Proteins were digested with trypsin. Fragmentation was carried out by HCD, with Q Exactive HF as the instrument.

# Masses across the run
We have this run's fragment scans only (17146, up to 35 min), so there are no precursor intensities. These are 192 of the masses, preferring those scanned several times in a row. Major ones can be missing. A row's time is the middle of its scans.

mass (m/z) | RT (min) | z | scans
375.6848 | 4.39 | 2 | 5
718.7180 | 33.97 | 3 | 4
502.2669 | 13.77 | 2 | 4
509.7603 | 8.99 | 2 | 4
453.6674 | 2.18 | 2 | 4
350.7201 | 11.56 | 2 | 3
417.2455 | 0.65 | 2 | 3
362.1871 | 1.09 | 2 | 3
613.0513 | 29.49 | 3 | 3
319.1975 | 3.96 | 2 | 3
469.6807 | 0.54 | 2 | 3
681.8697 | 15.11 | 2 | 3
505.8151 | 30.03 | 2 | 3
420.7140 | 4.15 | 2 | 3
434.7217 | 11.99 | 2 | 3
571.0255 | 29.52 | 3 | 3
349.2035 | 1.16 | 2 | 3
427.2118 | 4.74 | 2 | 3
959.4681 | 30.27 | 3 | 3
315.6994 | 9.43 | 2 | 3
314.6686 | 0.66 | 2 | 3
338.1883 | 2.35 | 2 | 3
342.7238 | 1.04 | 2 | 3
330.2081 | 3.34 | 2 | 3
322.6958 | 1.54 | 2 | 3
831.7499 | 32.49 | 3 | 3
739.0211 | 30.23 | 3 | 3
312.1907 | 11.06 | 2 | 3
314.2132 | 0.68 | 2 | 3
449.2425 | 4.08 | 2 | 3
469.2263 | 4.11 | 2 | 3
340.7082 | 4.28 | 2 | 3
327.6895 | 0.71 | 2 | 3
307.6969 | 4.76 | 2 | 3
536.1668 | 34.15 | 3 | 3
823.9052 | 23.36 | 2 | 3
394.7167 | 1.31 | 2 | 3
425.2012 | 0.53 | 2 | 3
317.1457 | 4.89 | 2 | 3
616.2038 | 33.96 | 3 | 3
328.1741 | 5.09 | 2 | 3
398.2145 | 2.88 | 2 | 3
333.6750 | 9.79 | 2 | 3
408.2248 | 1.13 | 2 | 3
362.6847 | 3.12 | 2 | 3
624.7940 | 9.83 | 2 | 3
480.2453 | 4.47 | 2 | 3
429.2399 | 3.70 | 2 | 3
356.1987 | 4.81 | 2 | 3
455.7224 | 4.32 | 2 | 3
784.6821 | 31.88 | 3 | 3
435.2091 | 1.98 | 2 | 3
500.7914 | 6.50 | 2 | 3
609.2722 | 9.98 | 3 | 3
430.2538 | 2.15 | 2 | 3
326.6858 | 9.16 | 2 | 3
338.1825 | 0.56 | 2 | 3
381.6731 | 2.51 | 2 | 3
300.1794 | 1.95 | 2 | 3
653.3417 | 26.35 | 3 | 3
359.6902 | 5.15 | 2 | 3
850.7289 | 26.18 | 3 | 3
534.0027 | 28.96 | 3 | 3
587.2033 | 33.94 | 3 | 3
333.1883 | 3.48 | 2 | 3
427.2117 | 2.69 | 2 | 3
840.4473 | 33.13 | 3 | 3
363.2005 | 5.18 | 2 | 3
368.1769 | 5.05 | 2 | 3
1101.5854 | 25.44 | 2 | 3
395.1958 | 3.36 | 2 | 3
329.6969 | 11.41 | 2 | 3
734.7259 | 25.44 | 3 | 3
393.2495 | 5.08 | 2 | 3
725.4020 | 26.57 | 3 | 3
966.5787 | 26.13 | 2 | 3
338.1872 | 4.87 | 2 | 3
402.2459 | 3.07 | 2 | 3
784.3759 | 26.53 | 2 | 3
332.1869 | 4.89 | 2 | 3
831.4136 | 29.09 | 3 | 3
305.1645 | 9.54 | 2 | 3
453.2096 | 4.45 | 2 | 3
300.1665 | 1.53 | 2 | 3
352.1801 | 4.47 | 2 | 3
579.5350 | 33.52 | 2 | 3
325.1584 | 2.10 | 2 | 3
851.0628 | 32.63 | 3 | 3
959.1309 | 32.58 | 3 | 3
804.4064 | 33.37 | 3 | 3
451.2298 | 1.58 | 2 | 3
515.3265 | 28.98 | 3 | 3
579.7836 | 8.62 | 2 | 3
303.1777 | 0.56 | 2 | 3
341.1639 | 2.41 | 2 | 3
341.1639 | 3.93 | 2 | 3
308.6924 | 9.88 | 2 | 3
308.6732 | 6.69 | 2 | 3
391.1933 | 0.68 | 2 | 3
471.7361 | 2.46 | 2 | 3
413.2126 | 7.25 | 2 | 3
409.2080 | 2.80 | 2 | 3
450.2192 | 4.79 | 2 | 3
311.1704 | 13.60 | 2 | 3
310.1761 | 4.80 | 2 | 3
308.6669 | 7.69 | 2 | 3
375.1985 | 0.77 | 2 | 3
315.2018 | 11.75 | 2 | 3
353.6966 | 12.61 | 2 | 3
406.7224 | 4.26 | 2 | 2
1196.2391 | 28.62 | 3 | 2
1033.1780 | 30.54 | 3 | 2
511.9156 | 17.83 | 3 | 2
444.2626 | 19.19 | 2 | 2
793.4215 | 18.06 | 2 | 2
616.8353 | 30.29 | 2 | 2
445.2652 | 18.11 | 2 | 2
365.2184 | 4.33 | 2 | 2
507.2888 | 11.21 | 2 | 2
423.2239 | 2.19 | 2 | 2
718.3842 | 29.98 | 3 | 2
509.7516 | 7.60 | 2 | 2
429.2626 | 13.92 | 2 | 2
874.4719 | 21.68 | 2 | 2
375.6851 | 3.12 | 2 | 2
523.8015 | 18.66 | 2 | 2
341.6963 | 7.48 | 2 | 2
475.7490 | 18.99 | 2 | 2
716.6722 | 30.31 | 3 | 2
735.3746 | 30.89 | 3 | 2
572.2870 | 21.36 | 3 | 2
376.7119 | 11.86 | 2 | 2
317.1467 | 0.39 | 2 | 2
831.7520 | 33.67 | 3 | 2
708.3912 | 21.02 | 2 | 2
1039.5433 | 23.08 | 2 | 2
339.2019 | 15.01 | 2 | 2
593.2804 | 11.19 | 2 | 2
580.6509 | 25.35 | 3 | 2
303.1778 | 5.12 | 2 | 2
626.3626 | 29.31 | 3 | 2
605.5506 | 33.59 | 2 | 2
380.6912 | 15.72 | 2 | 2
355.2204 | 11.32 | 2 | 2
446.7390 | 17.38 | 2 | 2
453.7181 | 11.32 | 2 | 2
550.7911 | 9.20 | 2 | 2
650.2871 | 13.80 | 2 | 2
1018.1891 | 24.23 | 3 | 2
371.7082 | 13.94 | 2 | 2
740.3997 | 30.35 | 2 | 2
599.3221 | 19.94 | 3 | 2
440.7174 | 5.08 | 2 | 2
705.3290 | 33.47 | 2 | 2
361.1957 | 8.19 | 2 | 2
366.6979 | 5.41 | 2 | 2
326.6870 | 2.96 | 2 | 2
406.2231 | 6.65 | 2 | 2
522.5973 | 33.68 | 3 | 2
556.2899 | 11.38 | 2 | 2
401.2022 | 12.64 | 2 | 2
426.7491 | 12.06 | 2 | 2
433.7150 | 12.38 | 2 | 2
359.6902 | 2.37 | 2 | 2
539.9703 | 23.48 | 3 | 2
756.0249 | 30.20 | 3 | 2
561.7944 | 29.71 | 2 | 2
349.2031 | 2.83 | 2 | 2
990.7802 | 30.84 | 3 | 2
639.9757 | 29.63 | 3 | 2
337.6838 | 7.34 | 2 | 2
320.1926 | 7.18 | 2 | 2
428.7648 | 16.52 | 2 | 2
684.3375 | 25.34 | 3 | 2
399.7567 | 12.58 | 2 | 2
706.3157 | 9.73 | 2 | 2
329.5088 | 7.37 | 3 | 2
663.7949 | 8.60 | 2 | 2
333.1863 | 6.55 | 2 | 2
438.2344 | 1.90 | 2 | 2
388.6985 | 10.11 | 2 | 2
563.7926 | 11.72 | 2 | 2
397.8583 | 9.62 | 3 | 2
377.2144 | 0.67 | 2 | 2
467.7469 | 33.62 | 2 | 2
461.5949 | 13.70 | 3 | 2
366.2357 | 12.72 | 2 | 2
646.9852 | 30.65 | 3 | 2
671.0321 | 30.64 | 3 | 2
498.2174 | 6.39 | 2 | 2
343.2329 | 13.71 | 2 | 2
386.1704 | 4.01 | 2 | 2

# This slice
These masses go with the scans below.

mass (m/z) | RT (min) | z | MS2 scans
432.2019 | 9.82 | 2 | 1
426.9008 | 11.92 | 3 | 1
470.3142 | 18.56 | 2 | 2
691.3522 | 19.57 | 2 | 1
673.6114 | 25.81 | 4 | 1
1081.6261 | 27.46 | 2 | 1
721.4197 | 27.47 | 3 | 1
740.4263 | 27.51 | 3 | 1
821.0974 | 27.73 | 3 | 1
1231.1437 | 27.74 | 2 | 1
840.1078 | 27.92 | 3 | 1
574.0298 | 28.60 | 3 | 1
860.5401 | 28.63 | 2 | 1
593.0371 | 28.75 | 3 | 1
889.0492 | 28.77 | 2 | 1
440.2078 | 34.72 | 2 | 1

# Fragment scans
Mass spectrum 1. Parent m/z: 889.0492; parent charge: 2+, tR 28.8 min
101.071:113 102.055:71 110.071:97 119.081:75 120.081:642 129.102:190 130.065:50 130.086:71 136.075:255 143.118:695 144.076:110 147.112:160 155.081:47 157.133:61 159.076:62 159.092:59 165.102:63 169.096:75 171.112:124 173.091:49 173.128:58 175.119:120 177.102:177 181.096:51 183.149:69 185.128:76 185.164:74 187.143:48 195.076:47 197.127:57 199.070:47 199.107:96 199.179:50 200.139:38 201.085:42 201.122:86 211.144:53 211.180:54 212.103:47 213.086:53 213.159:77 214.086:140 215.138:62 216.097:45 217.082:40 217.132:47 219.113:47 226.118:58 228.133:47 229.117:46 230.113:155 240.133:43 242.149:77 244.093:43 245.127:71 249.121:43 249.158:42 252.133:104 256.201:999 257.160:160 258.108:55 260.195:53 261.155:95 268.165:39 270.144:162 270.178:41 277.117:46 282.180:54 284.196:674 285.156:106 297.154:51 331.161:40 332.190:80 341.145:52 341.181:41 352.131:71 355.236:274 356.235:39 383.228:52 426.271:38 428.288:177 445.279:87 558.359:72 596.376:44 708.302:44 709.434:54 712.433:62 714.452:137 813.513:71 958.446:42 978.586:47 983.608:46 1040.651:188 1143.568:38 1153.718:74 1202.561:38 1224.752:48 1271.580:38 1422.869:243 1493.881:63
Annotation: 147.112 = y1+ +K; 261.155 = y2+ +N; 332.190 = y3+ +A; 445.279 = y4+ +L; 558.359 = y5+ +L; 714.452 = y7+ +GV; 813.513 = y8+ +V; 983.608 = y10+ +GL; 1040.651 = y11+ +G; 1153.718 = y12+ +L; 1224.752 = y13+ +A; 1422.869 = y15+ +PT; 1493.881 = y16+ +A; 171.112 = b1+ +(cam)-L; 284.196 = b2+ +L; 355.236 = b3+ +A; 129.102 = y1-H2O+; 130.086 = y1-NH3+; 143.118 = a1+; 256.201 = a2+; 155.081 = internal-TA-H2O; 157.133 = internal-LA-CO; 169.096 = internal-AP; 173.091 = internal-TA; 181.096 = internal-PT-H2O; 185.128 = internal-LA; 185.164 = internal-LV-CO; 199.107 = internal-PT; 213.159 = internal-LV; 228.133 = internal-LGG; 242.149 = internal-ALG; 252.133 = internal-APT-H2O; 270.144 = internal-APT; 270.178 = internal-GLV; 282.180 = internal-LAP; 341.181 = internal-APTA; 383.228 = internal-LAPT
Possible identities:
  (cam)-LLAPTALGGLVGVLLANK (high)

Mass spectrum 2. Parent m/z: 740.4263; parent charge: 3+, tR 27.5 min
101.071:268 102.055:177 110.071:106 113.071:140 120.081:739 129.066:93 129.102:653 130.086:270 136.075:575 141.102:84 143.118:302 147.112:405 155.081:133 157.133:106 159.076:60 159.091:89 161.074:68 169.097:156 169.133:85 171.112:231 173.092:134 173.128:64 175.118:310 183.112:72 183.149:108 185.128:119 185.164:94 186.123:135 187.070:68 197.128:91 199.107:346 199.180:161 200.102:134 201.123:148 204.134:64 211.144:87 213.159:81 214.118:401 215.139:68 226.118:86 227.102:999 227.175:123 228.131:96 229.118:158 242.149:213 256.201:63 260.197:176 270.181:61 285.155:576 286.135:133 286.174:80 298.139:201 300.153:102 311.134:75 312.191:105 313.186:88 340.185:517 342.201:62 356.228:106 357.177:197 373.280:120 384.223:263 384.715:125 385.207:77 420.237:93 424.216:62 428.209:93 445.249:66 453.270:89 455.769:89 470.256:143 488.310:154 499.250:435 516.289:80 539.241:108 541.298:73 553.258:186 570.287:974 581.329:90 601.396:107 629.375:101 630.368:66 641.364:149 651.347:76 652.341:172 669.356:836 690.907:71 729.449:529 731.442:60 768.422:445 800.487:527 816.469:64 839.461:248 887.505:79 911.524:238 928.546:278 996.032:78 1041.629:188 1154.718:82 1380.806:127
Annotation: 147.112 = y1+ +K; 260.197 = y2+ +I; 373.280 = y3+ +L; 488.310 = y4+ +D; 601.396 = y5+ +L; 729.449 = y7+ +GA; 800.487 = y8+ +A; 928.546 = y9+ +Q; 1041.629 = y10+ +L; 1154.718 = y11+ +L; 1380.806 = y13+ +PE; 690.907 = y13++; 214.118 = b2+ +(cam)-VG; 285.155 = b3+ +A; 384.223 = b4+ +V; 499.250 = b5+ +D; 570.287 = b6+ +A; 669.356 = b7+ +V; 768.422 = b8+ +V; 839.461 = b9+ +A; 130.086 = y1-NH3+; 911.524 = y9-NH3+; 455.769 = y9-H2O++; 651.347 = b7-H2O+; 129.102 = a1+; 186.123 = a2+; 356.228 = a4+; 641.364 = a7+; 129.066 = internal-GA; 141.102 = internal-AP-CO; 143.118 = internal-AV-CO; 157.133 = internal-AL-CO; 159.076 = internal-DA-CO; 169.097 = internal-AP; 171.112 = internal-AV; 185.128 = internal-AL; 187.070 = internal-DA; 199.107 = internal-PE-CO; 199.180 = internal-LL-CO; 200.102 = internal-QA; 201.123 = internal-LD-CO; 227.102 = internal-PE; 227.175 = internal-LL; 229.118 = internal-LD; 242.149 = internal-LQ; 270.181 = internal-AVV; 298.139 = internal-APE; 300.153 = internal-ALD; 313.186 = internal-LQA; 340.185 = internal-PEL; 342.201 = internal-LDL; 357.177 = internal-AVDA; 385.207 = internal-VDAV; 453.270 = internal-PELL; 581.329 = internal-PELLQ; 101.071 = imm. Q; 102.055 = imm. E
Possible identities:
  (cam)-VGAVDAVVAPELLQAGALDLIK (moderate)

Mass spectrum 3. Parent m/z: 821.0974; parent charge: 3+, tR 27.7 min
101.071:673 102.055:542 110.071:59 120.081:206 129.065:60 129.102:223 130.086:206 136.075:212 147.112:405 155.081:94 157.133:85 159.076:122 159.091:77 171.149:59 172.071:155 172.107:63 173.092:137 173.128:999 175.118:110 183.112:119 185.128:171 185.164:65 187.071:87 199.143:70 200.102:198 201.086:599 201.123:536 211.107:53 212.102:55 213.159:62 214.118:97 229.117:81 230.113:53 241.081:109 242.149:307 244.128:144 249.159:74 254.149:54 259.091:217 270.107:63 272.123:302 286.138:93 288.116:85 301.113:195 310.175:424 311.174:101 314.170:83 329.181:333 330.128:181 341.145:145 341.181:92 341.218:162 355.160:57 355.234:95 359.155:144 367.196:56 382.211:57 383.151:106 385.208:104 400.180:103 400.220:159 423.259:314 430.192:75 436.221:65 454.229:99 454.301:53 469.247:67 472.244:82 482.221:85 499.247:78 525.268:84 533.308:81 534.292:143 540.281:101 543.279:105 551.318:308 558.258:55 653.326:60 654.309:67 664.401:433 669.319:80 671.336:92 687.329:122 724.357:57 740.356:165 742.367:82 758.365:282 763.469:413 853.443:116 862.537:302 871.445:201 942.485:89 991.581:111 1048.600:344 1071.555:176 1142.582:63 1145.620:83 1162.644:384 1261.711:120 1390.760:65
Annotation: 147.112 = y1+ +K; 310.175 = y2+ +Y; 423.259 = y3+ +L; 551.318 = y4+ +Q; 664.401 = y5+ +L; 763.469 = y6+ +V; 862.537 = y7+ +V; 991.581 = y8+ +E; 1048.600 = y9+ +G; 1162.644 = y10+ +N; 1261.711 = y11+ +V; 1390.760 = y12+ +E; 201.123 = b2+ +SL; 329.181 = b3+ +Q; 400.220 = b4+ +A; 687.329 = b7+ +SAE; 758.365 = b8+ +A; 871.445 = b9+ +L; 942.485 = b10+ +A; 129.102 = y1-H2O+; 130.086 = y1-NH3+; 533.308 = y4-H2O+; 534.292 = y4-NH3+; 1145.620 = y10-NH3+; 183.112 = b2-H2O+; 311.174 = b3-H2O+; 382.211 = b4-H2O+; 540.281 = b6-H2O+; 669.319 = b7-H2O+; 740.356 = b8-H2O+; 853.443 = b9-H2O+; 173.128 = a2+; 157.133 = internal-AL-CO; 159.076 = internal-AS; 171.149 = internal-VV-CO; 172.071 = internal-NG; 172.107 = internal-QA-CO; 173.092 = internal-AE-CO; 185.128 = internal-AL; 185.164 = internal-VL-CO; 187.071 = internal-GE; 199.143 = internal-VV; 200.102 = internal-QA; 201.086 = internal-AE; 211.107 = internal-EV-H2O; 212.102 = internal-ASA-H2O; 213.159 = internal-VL; 214.118 = internal-VN; 229.117 = internal-EV; 230.113 = internal-ASA; 241.081 = internal-EE-H2O; 242.149 = internal-LQ; 259.091 = internal-EE; 270.107 = internal-SAE-H2O; 272.123 = internal-AEA; 286.138 = internal-GEV; 288.116 = internal-SAE; 301.113 = internal-NGE; 314.170 = internal-EAL; 330.128 = internal-AEE; 341.218 = internal-VLQ; 355.234 = internal-LQL; 359.155 = internal-ASAE; 385.208 = internal-AEAL; 400.180 = internal-EVNG; 454.301 = internal-VLQL; 101.071 = imm. Q; 102.055 = imm. E; 136.075 = imm. Y
Possible identities:
  SLQASAEALAEEVNGEVVLQLYK (very high)

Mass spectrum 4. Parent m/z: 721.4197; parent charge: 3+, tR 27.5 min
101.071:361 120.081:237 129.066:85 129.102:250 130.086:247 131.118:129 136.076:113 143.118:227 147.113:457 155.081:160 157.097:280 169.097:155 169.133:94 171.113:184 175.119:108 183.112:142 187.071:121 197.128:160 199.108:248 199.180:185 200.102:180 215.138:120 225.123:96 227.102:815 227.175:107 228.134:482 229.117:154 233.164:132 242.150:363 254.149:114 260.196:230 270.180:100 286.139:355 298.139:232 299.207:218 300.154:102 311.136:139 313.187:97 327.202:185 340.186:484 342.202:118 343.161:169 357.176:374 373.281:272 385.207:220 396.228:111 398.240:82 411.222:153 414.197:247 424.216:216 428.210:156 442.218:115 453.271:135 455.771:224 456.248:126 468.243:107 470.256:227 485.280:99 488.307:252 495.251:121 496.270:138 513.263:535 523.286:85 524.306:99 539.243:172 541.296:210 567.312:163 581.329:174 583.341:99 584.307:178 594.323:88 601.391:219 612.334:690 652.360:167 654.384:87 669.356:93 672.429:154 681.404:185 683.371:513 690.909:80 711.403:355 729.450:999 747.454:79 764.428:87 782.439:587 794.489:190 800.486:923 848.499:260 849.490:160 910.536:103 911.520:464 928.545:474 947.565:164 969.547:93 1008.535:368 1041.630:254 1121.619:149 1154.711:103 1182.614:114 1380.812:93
Annotation: 147.113 = y1+ +K; 260.196 = y2+ +I; 373.281 = y3+ +L; 488.307 = y4+ +D; 601.391 = y5+ +L; 672.429 = y6+ +A; 729.450 = y7+ +G; 800.486 = y8+ +A; 928.545 = y9+ +Q; 1041.630 = y10+ +L; 1154.711 = y11+ +L; 1380.812 = y13+ +PE; 690.909 = y13++; 157.097 = b2+ +VG; 228.134 = b3+ +A; 327.202 = b4+ +V; 513.263 = b6+ +DA; 612.334 = b7+ +V; 711.403 = b8+ +V; 782.439 = b9+ +A; 1008.535 = b11+ +PE; 1121.619 = b12+ +L; 130.086 = y1-NH3+; 910.536 = y9-H2O+; 911.520 = y9-NH3+; 455.771 = y9-H2O++; 424.216 = b5-H2O+; 495.251 = b6-H2O+; 594.323 = b7-H2O+; 764.428 = b9-H2O+; 129.102 = a2+; 299.207 = a4+; 129.066 = internal-GA; 143.118 = internal-AV-CO; 169.097 = internal-AP; 171.113 = internal-AV; 187.071 = internal-DA; 199.108 = internal-PE-CO; 199.180 = internal-LL-CO; 200.102 = internal-QA; 227.102 = internal-PE; 227.175 = internal-LL; 229.117 = internal-LD; 242.150 = internal-LQ; 270.180 = internal-AVV; 286.139 = internal-AVD; 298.139 = internal-APE; 300.154 = internal-ALD; 313.187 = internal-LQA; 340.186 = internal-PEL; 342.202 = internal-LDL; 343.161 = internal-GAVD; 357.176 = internal-AVDA; 385.207 = internal-VDAV; 411.222 = internal-APEL; 453.271 = internal-PELL; 581.329 = internal-PELLQ; 101.071 = imm. Q
Possible identities:
  VGAVDAVVAPELLQAGALDLIK (very high)

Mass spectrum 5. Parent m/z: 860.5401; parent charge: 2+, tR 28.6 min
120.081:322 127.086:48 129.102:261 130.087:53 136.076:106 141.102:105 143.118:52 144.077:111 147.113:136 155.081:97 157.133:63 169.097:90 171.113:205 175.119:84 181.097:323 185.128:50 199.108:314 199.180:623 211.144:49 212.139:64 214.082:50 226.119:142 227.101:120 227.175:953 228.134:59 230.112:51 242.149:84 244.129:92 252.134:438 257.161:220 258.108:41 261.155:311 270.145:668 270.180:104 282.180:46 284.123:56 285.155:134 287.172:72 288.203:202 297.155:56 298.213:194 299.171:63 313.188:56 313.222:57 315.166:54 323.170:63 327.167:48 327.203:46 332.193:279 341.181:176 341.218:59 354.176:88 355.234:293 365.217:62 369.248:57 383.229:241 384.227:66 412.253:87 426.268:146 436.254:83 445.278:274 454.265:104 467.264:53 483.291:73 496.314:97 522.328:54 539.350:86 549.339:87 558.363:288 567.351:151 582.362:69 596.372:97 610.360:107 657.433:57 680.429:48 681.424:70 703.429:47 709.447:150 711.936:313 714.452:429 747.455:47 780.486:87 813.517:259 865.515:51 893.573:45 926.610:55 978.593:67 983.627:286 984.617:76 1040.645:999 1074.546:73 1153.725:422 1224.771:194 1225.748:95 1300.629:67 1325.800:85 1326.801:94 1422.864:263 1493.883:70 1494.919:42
Compared with scan 1, this peptide measures about 57.02 Da lighter. The peaks in common include that scan's y7+, y8+, y10+, y11+, y12+, y13+, y15+ and y16+. Moved by the same mass: scan 1's b2+ to 227.175, b3+ to 298.213.
Annotation: 147.113 = y1+ +K; 261.155 = y2+ +N; 332.193 = y3+ +A; 445.278 = y4+ +L; 558.363 = y5+ +L; 657.433 = y6+ +V; 714.452 = y7+ +G; 813.517 = y8+ +V; 926.610 = y9+ +L; 983.627 = y10+ +G; 1040.645 = y11+ +G; 1153.725 = y12+ +L; 1224.771 = y13+ +A; 1325.800 = y14+ +T; 1422.864 = y15+ +P; 711.936 = y15++; 1493.883 = y16+ +A; 747.455 = y16++; 227.175 = b2+ +LL; 298.213 = b3+ +A; 496.314 = b5+ +PT; 567.351 = b6+ +A; 680.429 = b7+ +L; 129.102 = y1-H2O+; 130.087 = y1-NH3+; 244.129 = y2-NH3+; 315.166 = y3-NH3+; 703.429 = y15-NH3++; 549.339 = b6-H2O+; 199.180 = a2+; 141.102 = internal-AP-CO; 143.118 = internal-LG-CO; 157.133 = internal-LA-CO; 169.097 = internal-AP; 171.113 = internal-LG; 181.097 = internal-PT-H2O; 185.128 = internal-LA; 199.108 = internal-PT; 228.134 = internal-LGG; 242.149 = internal-ALG; 252.134 = internal-APT-H2O; 270.145 = internal-APT; 270.180 = internal-GLV; 282.180 = internal-LAP; 299.171 = internal-LAN; 327.203 = internal-GGLV; 341.181 = internal-APTA; 341.218 = internal-LGGL; 369.248 = internal-LVGV; 383.229 = internal-LAPT; 412.253 = internal-LLAN; 1326.801 = y14+ 13C
Possible identities:
  LLAPTALGGLVGVLLANK (very high)

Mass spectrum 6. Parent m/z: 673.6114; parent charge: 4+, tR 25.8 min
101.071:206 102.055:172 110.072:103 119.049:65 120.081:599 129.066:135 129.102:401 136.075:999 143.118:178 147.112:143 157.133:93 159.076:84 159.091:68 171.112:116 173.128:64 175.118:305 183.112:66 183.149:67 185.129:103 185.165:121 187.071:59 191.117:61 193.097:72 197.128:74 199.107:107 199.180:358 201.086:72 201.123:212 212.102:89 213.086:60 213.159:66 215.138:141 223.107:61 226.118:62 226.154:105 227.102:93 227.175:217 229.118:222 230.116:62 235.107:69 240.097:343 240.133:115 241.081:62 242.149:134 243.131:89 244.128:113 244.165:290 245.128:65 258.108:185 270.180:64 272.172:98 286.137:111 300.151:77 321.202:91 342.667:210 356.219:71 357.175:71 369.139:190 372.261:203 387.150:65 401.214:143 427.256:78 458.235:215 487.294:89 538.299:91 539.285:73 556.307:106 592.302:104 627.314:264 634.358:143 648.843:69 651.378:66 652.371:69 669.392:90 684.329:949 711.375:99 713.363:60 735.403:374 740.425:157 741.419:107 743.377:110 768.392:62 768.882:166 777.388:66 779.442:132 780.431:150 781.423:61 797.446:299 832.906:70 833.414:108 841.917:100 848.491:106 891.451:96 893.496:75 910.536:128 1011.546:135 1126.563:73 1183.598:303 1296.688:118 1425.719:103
Annotation: 147.112 = y1+ +K; 244.165 = y2+ +P; 372.261 = y3+ +K; 487.294 = y4+ +D; 634.358 = y5+ +F; 735.403 = y6+ +T; 848.491 = y7+ +I; 1011.546 = y8+ +Y; 1126.563 = y9+ +D; 1183.598 = y10+ +G; 592.302 = y10++; 1296.688 = y11+ +L; 648.843 = y11++; 1425.719 = y12+ +E; 713.363 = y12++; 777.388 = y13++ +Q; 841.917 = y14++ +E; 891.451 = y15++ +V; 556.307 = b5+; 669.392 = b6+ +L; 740.425 = b7+ +A; 797.446 = b8+ +G; 910.536 = b9+ +L; 129.102 = y1-H2O+; 226.154 = y2-H2O+; 768.392 = y13-H2O++; 768.882 = y13-NH3++; 832.906 = y14-H2O++; 833.414 = y14-NH3++; 240.133 = b2-NH3+; 120.081 = b2-H2O++; 538.299 = b5-H2O+; 539.285 = b5-NH3+; 651.378 = b6-H2O+; 652.371 = b6-NH3+; 779.442 = b8-H2O+; 780.431 = b8-NH3+; 893.496 = b9-NH3+; 101.071 = a1+; 129.066 = internal-AG; 143.118 = internal-GL-CO; 157.133 = internal-LA-CO; 159.076 = internal-GE-CO; 171.112 = internal-GL; 185.129 = internal-LA; 185.165 = internal-LV-CO; 187.071 = internal-GE; 197.128 = internal-IT-H2O; 199.180 = internal-IL-CO; 201.123 = internal-VE-CO; 213.159 = internal-LV; 215.138 = internal-IT; 227.175 = internal-IL; 229.118 = internal-VE; 240.097 = internal-EQ-H2O; 242.149 = internal-LAG; 244.128 = internal-DK; 258.108 = internal-EQ; 270.180 = internal-GLV; 286.137 = internal-LGD; 356.219 = internal-EIL; 357.175 = internal-VEQ; 369.139 = internal-EQE-H2O; 387.150 = internal-EQE; 427.256 = internal-EILA; 102.055 = imm. E; 136.075 = imm. Y
Possible identities:
  QKGEILAGLVEQELGDYITFDKPK (very high)

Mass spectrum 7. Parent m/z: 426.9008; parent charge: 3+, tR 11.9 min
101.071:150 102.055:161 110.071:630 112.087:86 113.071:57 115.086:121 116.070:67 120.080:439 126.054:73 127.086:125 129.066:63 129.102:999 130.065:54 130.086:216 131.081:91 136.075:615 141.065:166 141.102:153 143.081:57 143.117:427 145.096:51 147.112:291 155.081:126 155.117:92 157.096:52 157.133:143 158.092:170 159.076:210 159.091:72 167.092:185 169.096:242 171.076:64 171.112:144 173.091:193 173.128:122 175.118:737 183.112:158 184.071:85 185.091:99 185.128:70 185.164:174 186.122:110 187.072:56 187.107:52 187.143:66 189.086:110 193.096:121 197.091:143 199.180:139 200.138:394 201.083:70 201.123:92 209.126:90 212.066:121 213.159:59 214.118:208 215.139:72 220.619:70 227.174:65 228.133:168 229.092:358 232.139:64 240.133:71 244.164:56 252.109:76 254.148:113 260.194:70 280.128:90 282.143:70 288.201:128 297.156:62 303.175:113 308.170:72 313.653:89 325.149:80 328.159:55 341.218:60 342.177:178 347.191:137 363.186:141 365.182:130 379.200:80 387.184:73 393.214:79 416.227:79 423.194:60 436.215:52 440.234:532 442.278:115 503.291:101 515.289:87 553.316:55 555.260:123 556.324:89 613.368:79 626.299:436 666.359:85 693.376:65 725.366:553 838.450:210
Annotation: 175.118 = y1+ +R; 303.175 = y2+ +Q; 440.234 = y3+ +H; 220.619 = y3++; 555.260 = y4+ +D; 626.299 = y5+ +A; 313.653 = y5++; 725.366 = y6+ +V; 363.186 = y6++; 838.450 = y7+ +I; 214.118 = b2+ +VN; 328.159 = b3+ +N; 158.092 = y1-NH3+; 197.091 = b2-NH3+; 186.122 = a2+; 341.218 = internal-NLI; 342.177 = internal-NNL; 423.194 = internal-VADH; 101.071 = imm. Q; 110.071 = imm. H; 112.087 = imm. R-NH3
Possible identities:
  VNNLIVADHQR (very high)

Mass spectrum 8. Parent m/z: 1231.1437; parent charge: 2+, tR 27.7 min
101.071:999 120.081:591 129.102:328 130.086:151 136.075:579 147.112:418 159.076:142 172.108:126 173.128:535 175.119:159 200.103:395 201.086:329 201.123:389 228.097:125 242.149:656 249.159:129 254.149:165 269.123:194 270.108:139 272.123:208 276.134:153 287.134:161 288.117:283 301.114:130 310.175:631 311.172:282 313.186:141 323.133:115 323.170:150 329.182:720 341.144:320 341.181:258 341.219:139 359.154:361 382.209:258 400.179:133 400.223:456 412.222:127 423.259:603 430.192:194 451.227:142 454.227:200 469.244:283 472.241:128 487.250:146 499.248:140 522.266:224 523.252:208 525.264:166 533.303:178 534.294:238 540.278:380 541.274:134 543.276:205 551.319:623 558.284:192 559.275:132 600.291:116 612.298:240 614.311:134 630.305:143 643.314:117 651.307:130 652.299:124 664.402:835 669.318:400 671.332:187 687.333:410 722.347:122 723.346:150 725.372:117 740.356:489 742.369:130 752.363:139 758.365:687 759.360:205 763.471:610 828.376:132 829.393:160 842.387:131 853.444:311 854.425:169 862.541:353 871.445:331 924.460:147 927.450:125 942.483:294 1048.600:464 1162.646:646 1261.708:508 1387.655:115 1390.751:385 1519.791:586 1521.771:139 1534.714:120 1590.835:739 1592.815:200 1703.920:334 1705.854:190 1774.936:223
The same neutral mass as scan 3, in a different charge state and at about the same time. Shared peaks include that scan's y4+, y5+, y6+, y7+, y9+, y10+, y11+ and y12+.
Annotation: 147.112 = y1+ +K; 310.175 = y2+ +Y; 423.259 = y3+ +L; 551.319 = y4+ +Q; 664.402 = y5+ +L; 763.471 = y6+ +V; 862.541 = y7+ +V; 1048.600 = y9+ +GE; 1162.646 = y10+ +N; 1261.708 = y11+ +V; 1390.751 = y12+ +E; 1519.791 = y13+ +E; 1590.835 = y14+ +A; 1703.920 = y15+ +L; 201.123 = b2+ +SL; 329.182 = b3+ +Q; 400.223 = b4+ +A; 487.250 = b5+ +S; 558.284 = b6+ +A; 687.333 = b7+ +E; 758.365 = b8+ +A; 871.445 = b9+ +L; 942.483 = b10+ +A; 129.102 = y1-H2O+; 130.086 = y1-NH3+; 533.303 = y4-H2O+; 534.294 = y4-NH3+; 311.172 = b3-H2O+; 382.209 = b4-H2O+; 469.244 = b5-H2O+; 540.278 = b6-H2O+; 669.318 = b7-H2O+; 740.356 = b8-H2O+; 853.444 = b9-H2O+; 854.425 = b9-NH3+; 173.128 = a2+; 159.076 = internal-AS; 172.108 = internal-QA-CO; 200.103 = internal-QA; 201.086 = internal-AE; 242.149 = internal-LQ; 269.123 = internal-QAS-H2O; 270.108 = internal-SAE-H2O; 272.123 = internal-AEA; 287.134 = internal-QAS; 288.117 = internal-SAE; 301.114 = internal-NGE; 313.186 = internal-LQA; 341.219 = internal-VLQ; 359.154 = internal-ASAE; 400.179 = internal-EVNG; 101.071 = imm. Q; 136.075 = imm. Y
Possible identities:
  SLQASAEALAEEVNGEVVLQLYK (very high)

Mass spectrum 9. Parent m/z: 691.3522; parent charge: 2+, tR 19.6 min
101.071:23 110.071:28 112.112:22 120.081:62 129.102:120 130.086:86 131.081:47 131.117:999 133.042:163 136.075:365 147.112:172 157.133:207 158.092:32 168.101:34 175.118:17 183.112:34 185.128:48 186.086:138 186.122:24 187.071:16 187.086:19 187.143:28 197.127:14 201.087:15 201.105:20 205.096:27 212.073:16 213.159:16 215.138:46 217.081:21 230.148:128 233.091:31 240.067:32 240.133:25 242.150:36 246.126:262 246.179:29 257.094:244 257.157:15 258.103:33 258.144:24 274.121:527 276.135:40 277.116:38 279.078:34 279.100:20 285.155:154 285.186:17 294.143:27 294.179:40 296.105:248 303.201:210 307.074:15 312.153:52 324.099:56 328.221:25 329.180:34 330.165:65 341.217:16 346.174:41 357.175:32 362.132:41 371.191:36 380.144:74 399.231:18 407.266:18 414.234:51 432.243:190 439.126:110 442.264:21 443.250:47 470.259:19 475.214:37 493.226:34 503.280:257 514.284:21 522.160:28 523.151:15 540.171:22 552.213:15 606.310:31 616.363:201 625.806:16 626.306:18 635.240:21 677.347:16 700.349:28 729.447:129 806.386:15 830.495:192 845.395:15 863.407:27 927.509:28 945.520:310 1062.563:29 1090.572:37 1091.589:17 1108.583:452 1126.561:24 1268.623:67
Annotation: 147.112 = y1+ +K; 246.179 = y2+ +V; 303.201 = y3+ +G; 432.243 = y4+ +E; 503.280 = y5+ +A; 616.363 = y6+ +L; 729.447 = y7+ +L; 830.495 = y8+ +T; 945.520 = y9+ +D; 1108.583 = y10+ +Y; 1268.623 = y11+ +C(cam); 274.121 = b2+ +LC(cam); 552.213 = b4+ +YD; 129.102 = y1-H2O+; 130.086 = y1-NH3+; 414.234 = y4-H2O+; 927.509 = y9-H2O+; 1090.572 = y10-H2O+; 625.806 = y11-H2O++; 635.240 = b5-H2O+; 246.126 = a2+; 157.133 = internal-LA-CO; 185.128 = internal-LA; 187.071 = internal-EG; 187.143 = internal-TL-CO; 197.127 = internal-TL-H2O; 201.087 = internal-AE; 215.138 = internal-TL; 217.081 = internal-DT; 296.105 = internal-C(cam)Y-CO; 312.153 = internal-DTL-H2O; 324.099 = internal-C(cam)Y; 328.221 = internal-TLL; 330.165 = internal-DTL; 357.175 = internal-AEGV; 362.132 = internal-YDT-H2O; 371.191 = internal-LAEG; 380.144 = internal-YDT; 439.126 = internal-C(cam)YD; 443.250 = internal-DTLL; 493.226 = internal-YDTL; 540.171 = internal-C(cam)YDT; 133.042 = imm. C(cam); 136.075 = imm. Y; 626.306 = y11-H2O++ 13C
Possible identities:
  LC(cam)YDTLLAEGVK (very high)

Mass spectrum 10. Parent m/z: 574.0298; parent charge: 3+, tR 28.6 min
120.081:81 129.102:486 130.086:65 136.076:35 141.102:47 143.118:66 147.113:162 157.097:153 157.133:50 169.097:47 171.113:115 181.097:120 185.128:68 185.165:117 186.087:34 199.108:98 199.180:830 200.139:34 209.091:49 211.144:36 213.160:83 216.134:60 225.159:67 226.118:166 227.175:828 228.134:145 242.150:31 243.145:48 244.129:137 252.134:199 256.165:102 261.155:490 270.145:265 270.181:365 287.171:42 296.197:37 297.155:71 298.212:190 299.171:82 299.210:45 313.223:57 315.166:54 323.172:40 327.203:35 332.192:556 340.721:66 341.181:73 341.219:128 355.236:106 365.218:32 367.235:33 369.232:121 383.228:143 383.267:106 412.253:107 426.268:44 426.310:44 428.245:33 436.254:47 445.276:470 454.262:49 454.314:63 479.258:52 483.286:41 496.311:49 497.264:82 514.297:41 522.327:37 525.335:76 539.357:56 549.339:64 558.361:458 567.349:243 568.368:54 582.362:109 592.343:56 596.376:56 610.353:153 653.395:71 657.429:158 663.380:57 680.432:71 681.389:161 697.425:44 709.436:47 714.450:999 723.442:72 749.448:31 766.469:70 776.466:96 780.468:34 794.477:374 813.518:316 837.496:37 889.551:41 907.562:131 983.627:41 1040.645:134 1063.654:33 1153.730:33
The same neutral mass as scan 5, at another charge and at about the same time. Shared peaks include that scan's y4+, y5+, y6+, y7+, y8+, y10+, y11+ and y12+.
Annotation: 147.113 = y1+ +K; 261.155 = y2+ +N; 332.192 = y3+ +A; 445.276 = y4+ +L; 558.361 = y5+ +L; 657.429 = y6+ +V; 714.450 = y7+ +G; 813.518 = y8+ +V; 983.627 = y10+ +GL; 1040.645 = y11+ +G; 1153.730 = y12+ +L; 227.175 = b2+ +LL; 298.212 = b3+ +A; 496.311 = b5+ +PT; 567.349 = b6+ +A; 680.432 = b7+ +L; 794.477 = b9+ +GG; 907.562 = b10+ +L; 1063.654 = b12+ +VG; 129.102 = y1-H2O+; 130.086 = y1-NH3+; 243.145 = y2-H2O+; 244.129 = y2-NH3+; 315.166 = y3-NH3+; 697.425 = y7-NH3+; 549.339 = b6-H2O+; 776.466 = b9-H2O+; 889.551 = b10-H2O+; 199.180 = a2+; 539.357 = a6+; 141.102 = internal-AP-CO; 143.118 = internal-LG-CO; 157.097 = internal-VG; 157.133 = internal-LA-CO; 169.097 = internal-AP; 171.113 = internal-LG; 181.097 = internal-PT-H2O; 185.128 = internal-LA; 185.165 = internal-LV-CO; 186.087 = internal-AN; 199.108 = internal-PT; 213.160 = internal-LV; 228.134 = internal-LGG; 242.150 = internal-ALG; 252.134 = internal-APT-H2O; 256.165 = internal-VGV; 270.145 = internal-APT; 270.181 = internal-GLV; 299.171 = internal-LAN; 327.203 = internal-GGLV; 341.181 = internal-APTA; 341.219 = internal-LGGL; 383.228 = internal-LAPT; 383.267 = internal-GVLL; 412.253 = internal-LLAN
Possible identities:
  LLAPTALGGLVGVLLANK (very high)

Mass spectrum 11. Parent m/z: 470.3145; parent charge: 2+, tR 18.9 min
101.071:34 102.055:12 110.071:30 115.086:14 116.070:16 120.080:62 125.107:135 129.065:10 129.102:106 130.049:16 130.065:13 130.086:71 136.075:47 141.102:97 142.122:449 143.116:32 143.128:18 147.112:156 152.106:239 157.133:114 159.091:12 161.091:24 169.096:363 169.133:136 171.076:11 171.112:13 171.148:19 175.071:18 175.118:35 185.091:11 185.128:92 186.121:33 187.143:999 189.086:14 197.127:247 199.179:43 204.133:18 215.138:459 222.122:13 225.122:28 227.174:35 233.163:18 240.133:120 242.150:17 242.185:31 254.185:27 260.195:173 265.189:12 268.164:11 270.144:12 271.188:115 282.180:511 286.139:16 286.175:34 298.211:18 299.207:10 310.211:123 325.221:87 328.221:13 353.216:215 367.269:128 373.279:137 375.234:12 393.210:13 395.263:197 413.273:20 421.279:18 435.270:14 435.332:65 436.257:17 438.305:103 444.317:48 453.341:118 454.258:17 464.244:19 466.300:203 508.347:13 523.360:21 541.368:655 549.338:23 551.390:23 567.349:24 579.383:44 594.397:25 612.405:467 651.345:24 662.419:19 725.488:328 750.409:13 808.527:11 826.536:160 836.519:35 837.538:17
Annotation: 147.112 = y1+ +K; 260.195 = y2+ +L; 373.279 = y3+ +L; 444.317 = y4+ +A; 541.368 = y5+ +P; 271.188 = y5++; 612.405 = y6+ +A; 725.488 = y7+ +I; 826.536 = y8+ +T; 215.138 = b2+ +LT; 328.221 = b3+ +I; 567.349 = b6+ +APA; 129.102 = y1-H2O+; 130.086 = y1-NH3+; 242.185 = y2-H2O+; 808.527 = y8-H2O+; 197.127 = b2-H2O+; 310.211 = b3-H2O+; 549.338 = b6-H2O+; 662.419 = b7-H2O+; 187.143 = a2+; 141.102 = internal-AP-CO; 157.133 = internal-IA-CO; 169.096 = internal-AP; 185.128 = internal-IA; 199.179 = internal-LL-CO; 227.174 = internal-LL; 240.133 = internal-APA; 268.164 = internal-TIA-H2O; 282.180 = internal-IAP; 286.175 = internal-TIA; 298.211 = internal-ALL; 353.216 = internal-IAPA; 395.263 = internal-PALL
Possible identities:
  LTIAPALLK (very high)

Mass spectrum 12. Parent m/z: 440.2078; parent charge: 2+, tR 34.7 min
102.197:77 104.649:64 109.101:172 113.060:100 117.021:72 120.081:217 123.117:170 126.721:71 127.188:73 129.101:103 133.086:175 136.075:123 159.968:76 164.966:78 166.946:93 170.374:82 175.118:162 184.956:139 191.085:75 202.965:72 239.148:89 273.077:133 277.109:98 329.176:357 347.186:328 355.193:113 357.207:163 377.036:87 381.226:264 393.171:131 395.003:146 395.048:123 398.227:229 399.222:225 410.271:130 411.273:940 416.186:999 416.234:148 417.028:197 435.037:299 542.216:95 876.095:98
Annotation: none made
Possible identities: not identified

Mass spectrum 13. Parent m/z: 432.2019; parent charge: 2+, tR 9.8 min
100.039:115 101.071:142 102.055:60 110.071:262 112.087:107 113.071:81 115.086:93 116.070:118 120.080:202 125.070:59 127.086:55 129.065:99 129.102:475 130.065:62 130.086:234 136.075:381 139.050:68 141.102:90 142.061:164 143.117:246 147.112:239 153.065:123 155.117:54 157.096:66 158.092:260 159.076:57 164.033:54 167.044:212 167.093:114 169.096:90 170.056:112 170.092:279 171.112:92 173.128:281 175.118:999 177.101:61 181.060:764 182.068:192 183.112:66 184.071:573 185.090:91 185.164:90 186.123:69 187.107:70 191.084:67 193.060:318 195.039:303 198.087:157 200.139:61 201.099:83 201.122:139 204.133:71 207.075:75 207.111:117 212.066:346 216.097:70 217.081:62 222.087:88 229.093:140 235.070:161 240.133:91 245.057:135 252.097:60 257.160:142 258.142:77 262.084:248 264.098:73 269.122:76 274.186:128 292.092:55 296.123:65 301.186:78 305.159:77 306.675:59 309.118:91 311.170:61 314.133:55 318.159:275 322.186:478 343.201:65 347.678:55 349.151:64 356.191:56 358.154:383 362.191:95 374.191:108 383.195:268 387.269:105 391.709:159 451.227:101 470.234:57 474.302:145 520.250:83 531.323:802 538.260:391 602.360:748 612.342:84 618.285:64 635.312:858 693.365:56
Annotation: 175.118 = y1+ +R; 322.186 = y2+ +F; 451.227 = y3+ +E; 538.260 = y4+ +S; 635.312 = y5+ +P; 318.159 = y5++; 229.093 = b2+ +NN; 158.092 = y1-NH3+; 305.159 = y2-NH3+; 520.250 = y4-H2O+; 618.285 = y5-NH3+; 212.066 = b2-NH3+; 309.118 = b3-NH3+; 201.099 = a2+; 296.123 = internal-PSE-H2O; 314.133 = internal-PSE; 102.055 = imm. E; 112.087 = imm. R-NH3; 120.080 = imm. F
Possible identities:
  NNPSEFR (very high)

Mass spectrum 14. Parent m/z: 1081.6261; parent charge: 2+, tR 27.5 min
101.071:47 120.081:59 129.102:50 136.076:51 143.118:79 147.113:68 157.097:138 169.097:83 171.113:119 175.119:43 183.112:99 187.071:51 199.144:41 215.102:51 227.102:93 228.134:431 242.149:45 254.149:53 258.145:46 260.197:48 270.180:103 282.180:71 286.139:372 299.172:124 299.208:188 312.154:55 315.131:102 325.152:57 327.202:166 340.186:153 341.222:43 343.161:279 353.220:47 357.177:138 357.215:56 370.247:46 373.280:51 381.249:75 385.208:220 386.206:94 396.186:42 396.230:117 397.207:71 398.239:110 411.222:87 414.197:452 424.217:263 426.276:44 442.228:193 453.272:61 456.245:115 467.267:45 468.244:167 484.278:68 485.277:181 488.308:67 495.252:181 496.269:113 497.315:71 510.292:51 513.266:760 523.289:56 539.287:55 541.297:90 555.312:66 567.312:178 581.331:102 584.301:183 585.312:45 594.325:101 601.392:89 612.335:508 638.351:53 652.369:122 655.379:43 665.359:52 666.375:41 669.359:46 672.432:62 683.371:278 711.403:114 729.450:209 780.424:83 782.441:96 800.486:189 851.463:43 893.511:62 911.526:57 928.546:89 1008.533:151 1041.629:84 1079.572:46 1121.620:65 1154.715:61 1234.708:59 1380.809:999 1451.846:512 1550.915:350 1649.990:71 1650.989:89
Same neutral mass as scan 4, at another charge and at about the same time. The peaks in common include scan 4's y5+, y6+, y7+, y8+, y9+, y10+, y11+ and y13+.
Annotation: 147.113 = y1+ +K; 260.197 = y2+ +I; 373.280 = y3+ +L; 488.308 = y4+ +D; 601.392 = y5+ +L; 672.432 = y6+ +A; 729.450 = y7+ +G; 800.486 = y8+ +A; 928.546 = y9+ +Q; 1041.629 = y10+ +L; 1154.715 = y11+ +L; 1380.809 = y13+ +PE; 1451.846 = y14+ +A; 1550.915 = y15+ +V; 1649.990 = y16+ +V; 157.097 = b2+ +VG; 228.134 = b3+ +A; 327.202 = b4+ +V; 442.228 = b5+ +D; 513.266 = b6+ +A; 612.335 = b7+ +V; 711.403 = b8+ +V; 782.441 = b9+ +A; 1008.533 = b11+ +PE; 1121.620 = b12+ +L; 1234.708 = b13+ +L; 911.526 = y9-NH3+; 424.217 = b5-H2O+; 495.252 = b6-H2O+; 594.325 = b7-H2O+; 129.102 = a2+; 299.208 = a4+; 143.118 = internal-AV-CO; 169.097 = internal-AP; 171.113 = internal-AV; 187.071 = internal-DA; 199.144 = internal-VV; 215.102 = internal-VD; 227.102 = internal-PE; 242.149 = internal-LQ; 270.180 = internal-AVV; 286.139 = internal-AVD; 340.186 = internal-PEL; 343.161 = internal-GAVD; 357.177 = internal-AVDA; 385.208 = internal-VDAV; 397.207 = internal-VAPE; 411.222 = internal-APEL; 453.272 = internal-PELL; 484.278 = internal-ELLQ; 581.331 = internal-PELLQ; 652.369 = internal-PELLQA; 101.071 = imm. Q; 1650.989 = y16+ 13C
Possible identities:
  VGAVDAVVAPELLQAGALDLIK (very high)

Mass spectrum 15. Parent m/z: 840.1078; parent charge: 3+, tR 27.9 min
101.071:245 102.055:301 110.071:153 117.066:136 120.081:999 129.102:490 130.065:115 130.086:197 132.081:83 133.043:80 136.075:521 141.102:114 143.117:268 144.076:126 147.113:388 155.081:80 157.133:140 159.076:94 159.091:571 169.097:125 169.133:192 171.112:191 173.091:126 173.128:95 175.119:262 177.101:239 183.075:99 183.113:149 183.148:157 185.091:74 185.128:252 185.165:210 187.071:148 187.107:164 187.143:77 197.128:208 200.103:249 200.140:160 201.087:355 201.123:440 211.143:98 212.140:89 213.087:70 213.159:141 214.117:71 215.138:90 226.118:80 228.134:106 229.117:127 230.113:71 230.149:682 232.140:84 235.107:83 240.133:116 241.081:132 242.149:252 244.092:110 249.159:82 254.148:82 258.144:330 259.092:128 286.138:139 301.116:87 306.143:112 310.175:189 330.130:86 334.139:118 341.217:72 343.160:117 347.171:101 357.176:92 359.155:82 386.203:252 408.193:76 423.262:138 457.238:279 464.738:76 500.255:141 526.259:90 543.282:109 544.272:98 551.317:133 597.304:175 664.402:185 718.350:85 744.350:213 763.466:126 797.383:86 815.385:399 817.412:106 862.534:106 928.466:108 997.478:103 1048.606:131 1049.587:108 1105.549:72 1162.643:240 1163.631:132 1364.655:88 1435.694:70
Relative to scan 8, this peptide measures about 57.03 Da heavier. The peaks in common include that scan's y2+, y3+, y4+, y5+, y6+, y7+, y9+ and y10+. Shifted by that mass: scan 8's b2+ to 258.144, b3+ to 386.203, b5+ to 544.272, b7+ to 744.350, b8+ to 815.385.
Annotation: 147.113 = y1+ +K; 310.175 = y2+ +Y; 423.262 = y3+ +L; 551.317 = y4+ +Q; 664.402 = y5+ +L; 763.466 = y6+ +V; 862.534 = y7+ +V; 1048.606 = y9+ +GE; 1162.643 = y10+ +N; 258.144 = b2+ +(cam)-SL; 386.203 = b3+ +Q; 457.238 = b4+ +A; 544.272 = b5+ +S; 744.350 = b7+ +AE; 815.385 = b8+ +A; 928.466 = b9+ +L; 129.102 = y1-H2O+; 130.086 = y1-NH3+; 240.133 = b2-H2O+; 526.259 = b5-H2O+; 597.304 = b6-H2O+; 797.383 = b8-H2O+; 117.066 = a1+; 230.149 = a2+; 230.113 = internal-ASA; 286.138 = internal-GEV; 301.116 = internal-NGE; 330.130 = internal-AEE; 341.217 = internal-VLQ; 343.160 = internal-EVN; 359.155 = internal-ASAE; 101.071 = imm. Q; 102.055 = imm. E; 136.075 = imm. Y
Possible identities:
  (cam)-SLQASAEALAEEVNGEVVLQLYK (moderate)

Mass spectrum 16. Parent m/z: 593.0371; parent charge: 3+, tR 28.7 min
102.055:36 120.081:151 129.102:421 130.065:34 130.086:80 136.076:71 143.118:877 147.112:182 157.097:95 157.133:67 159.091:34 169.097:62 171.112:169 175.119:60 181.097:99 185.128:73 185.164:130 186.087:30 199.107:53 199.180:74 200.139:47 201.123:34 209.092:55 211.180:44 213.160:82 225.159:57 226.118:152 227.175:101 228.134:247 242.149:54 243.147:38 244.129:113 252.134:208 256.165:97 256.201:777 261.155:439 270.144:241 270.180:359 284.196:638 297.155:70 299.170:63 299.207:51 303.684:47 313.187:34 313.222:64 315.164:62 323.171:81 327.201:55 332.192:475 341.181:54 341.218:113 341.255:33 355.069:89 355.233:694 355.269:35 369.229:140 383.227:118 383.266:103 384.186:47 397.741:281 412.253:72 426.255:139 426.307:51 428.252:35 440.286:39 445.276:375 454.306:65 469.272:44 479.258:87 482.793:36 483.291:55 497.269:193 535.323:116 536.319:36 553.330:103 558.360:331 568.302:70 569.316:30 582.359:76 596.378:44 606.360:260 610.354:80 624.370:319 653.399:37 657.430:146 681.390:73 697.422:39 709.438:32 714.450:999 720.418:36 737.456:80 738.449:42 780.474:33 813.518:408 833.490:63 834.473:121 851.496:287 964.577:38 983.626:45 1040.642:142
The same neutral mass as scan 1, at another charge and at about the same time. The peaks in common include scan 1's y2+, y3+, y4+, y5+, y7+, y8+, y10+ and y11+.
Annotation: 147.112 = y1+ +K; 261.155 = y2+ +N; 332.192 = y3+ +A; 445.276 = y4+ +L; 558.360 = y5+ +L; 657.430 = y6+ +V; 714.450 = y7+ +G; 813.518 = y8+ +V; 983.626 = y10+ +GL; 1040.642 = y11+ +G; 171.112 = b1+ +(cam)-L; 284.196 = b2+ +L; 355.233 = b3+ +A; 553.330 = b5+ +PT; 624.370 = b6+ +A; 737.456 = b7+ +L; 851.496 = b9+ +GG; 964.577 = b10+ +L; 129.102 = y1-H2O+; 130.086 = y1-NH3+; 244.129 = y2-NH3+; 315.164 = y3-NH3+; 428.252 = y4-NH3+; 697.422 = y7-NH3+; 738.449 = y16-H2O++; 535.323 = b5-H2O+; 606.360 = b6-H2O+; 833.490 = b9-H2O+; 143.118 = a1+; 256.201 = a2+; 596.378 = a6+; 157.097 = internal-VG; 157.133 = internal-LA-CO; 169.097 = internal-AP; 181.097 = internal-PT-H2O; 185.128 = internal-LA; 185.164 = internal-LV-CO; 186.087 = internal-AN; 199.107 = internal-PT; 199.180 = internal-LL-CO; 213.160 = internal-LV; 227.175 = internal-LL; 228.134 = internal-LGG; 242.149 = internal-ALG; 252.134 = internal-APT-H2O; 256.165 = internal-VGV; 270.144 = internal-APT; 270.180 = internal-GLV; 299.170 = internal-LAN; 327.201 = internal-GGLV; 341.181 = internal-APTA; 341.218 = internal-LGGL; 383.227 = internal-LAPT; 383.266 = internal-GVLL; 412.253 = internal-LLAN; 497.269 = internal-PTALGG
Possible identities:
  (cam)-LLAPTALGGLVGVLLANK (high)

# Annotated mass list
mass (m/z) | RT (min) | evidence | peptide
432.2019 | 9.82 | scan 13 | NNPSEFR
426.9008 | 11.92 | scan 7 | VNNLIVADHQR
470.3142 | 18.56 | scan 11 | LTIAPALLK
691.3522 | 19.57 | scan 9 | LC(cam)YDTLLAEGVK
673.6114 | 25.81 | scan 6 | QKGEILAGLVEQELGDYITFDKPK
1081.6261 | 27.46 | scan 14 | VGAVDAVVAPELLQAGALDLIK
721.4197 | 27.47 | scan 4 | VGAVDAVVAPELLQAGALDLIK
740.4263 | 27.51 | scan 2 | (cam)-VGAVDAVVAPELLQAGALDLIK (uncertain)
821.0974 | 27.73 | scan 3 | SLQASAEALAEEVNGEVVLQLYK
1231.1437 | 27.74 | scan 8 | SLQASAEALAEEVNGEVVLQLYK
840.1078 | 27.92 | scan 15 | (cam)-SLQASAEALAEEVNGEVVLQLYK (uncertain)
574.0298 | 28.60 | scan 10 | LLAPTALGGLVGVLLANK
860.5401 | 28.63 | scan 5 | LLAPTALGGLVGVLLANK
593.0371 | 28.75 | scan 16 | (cam)-LLAPTALGGLVGVLLANK
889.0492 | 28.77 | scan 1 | (cam)-LLAPTALGGLVGVLLANK
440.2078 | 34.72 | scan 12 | no label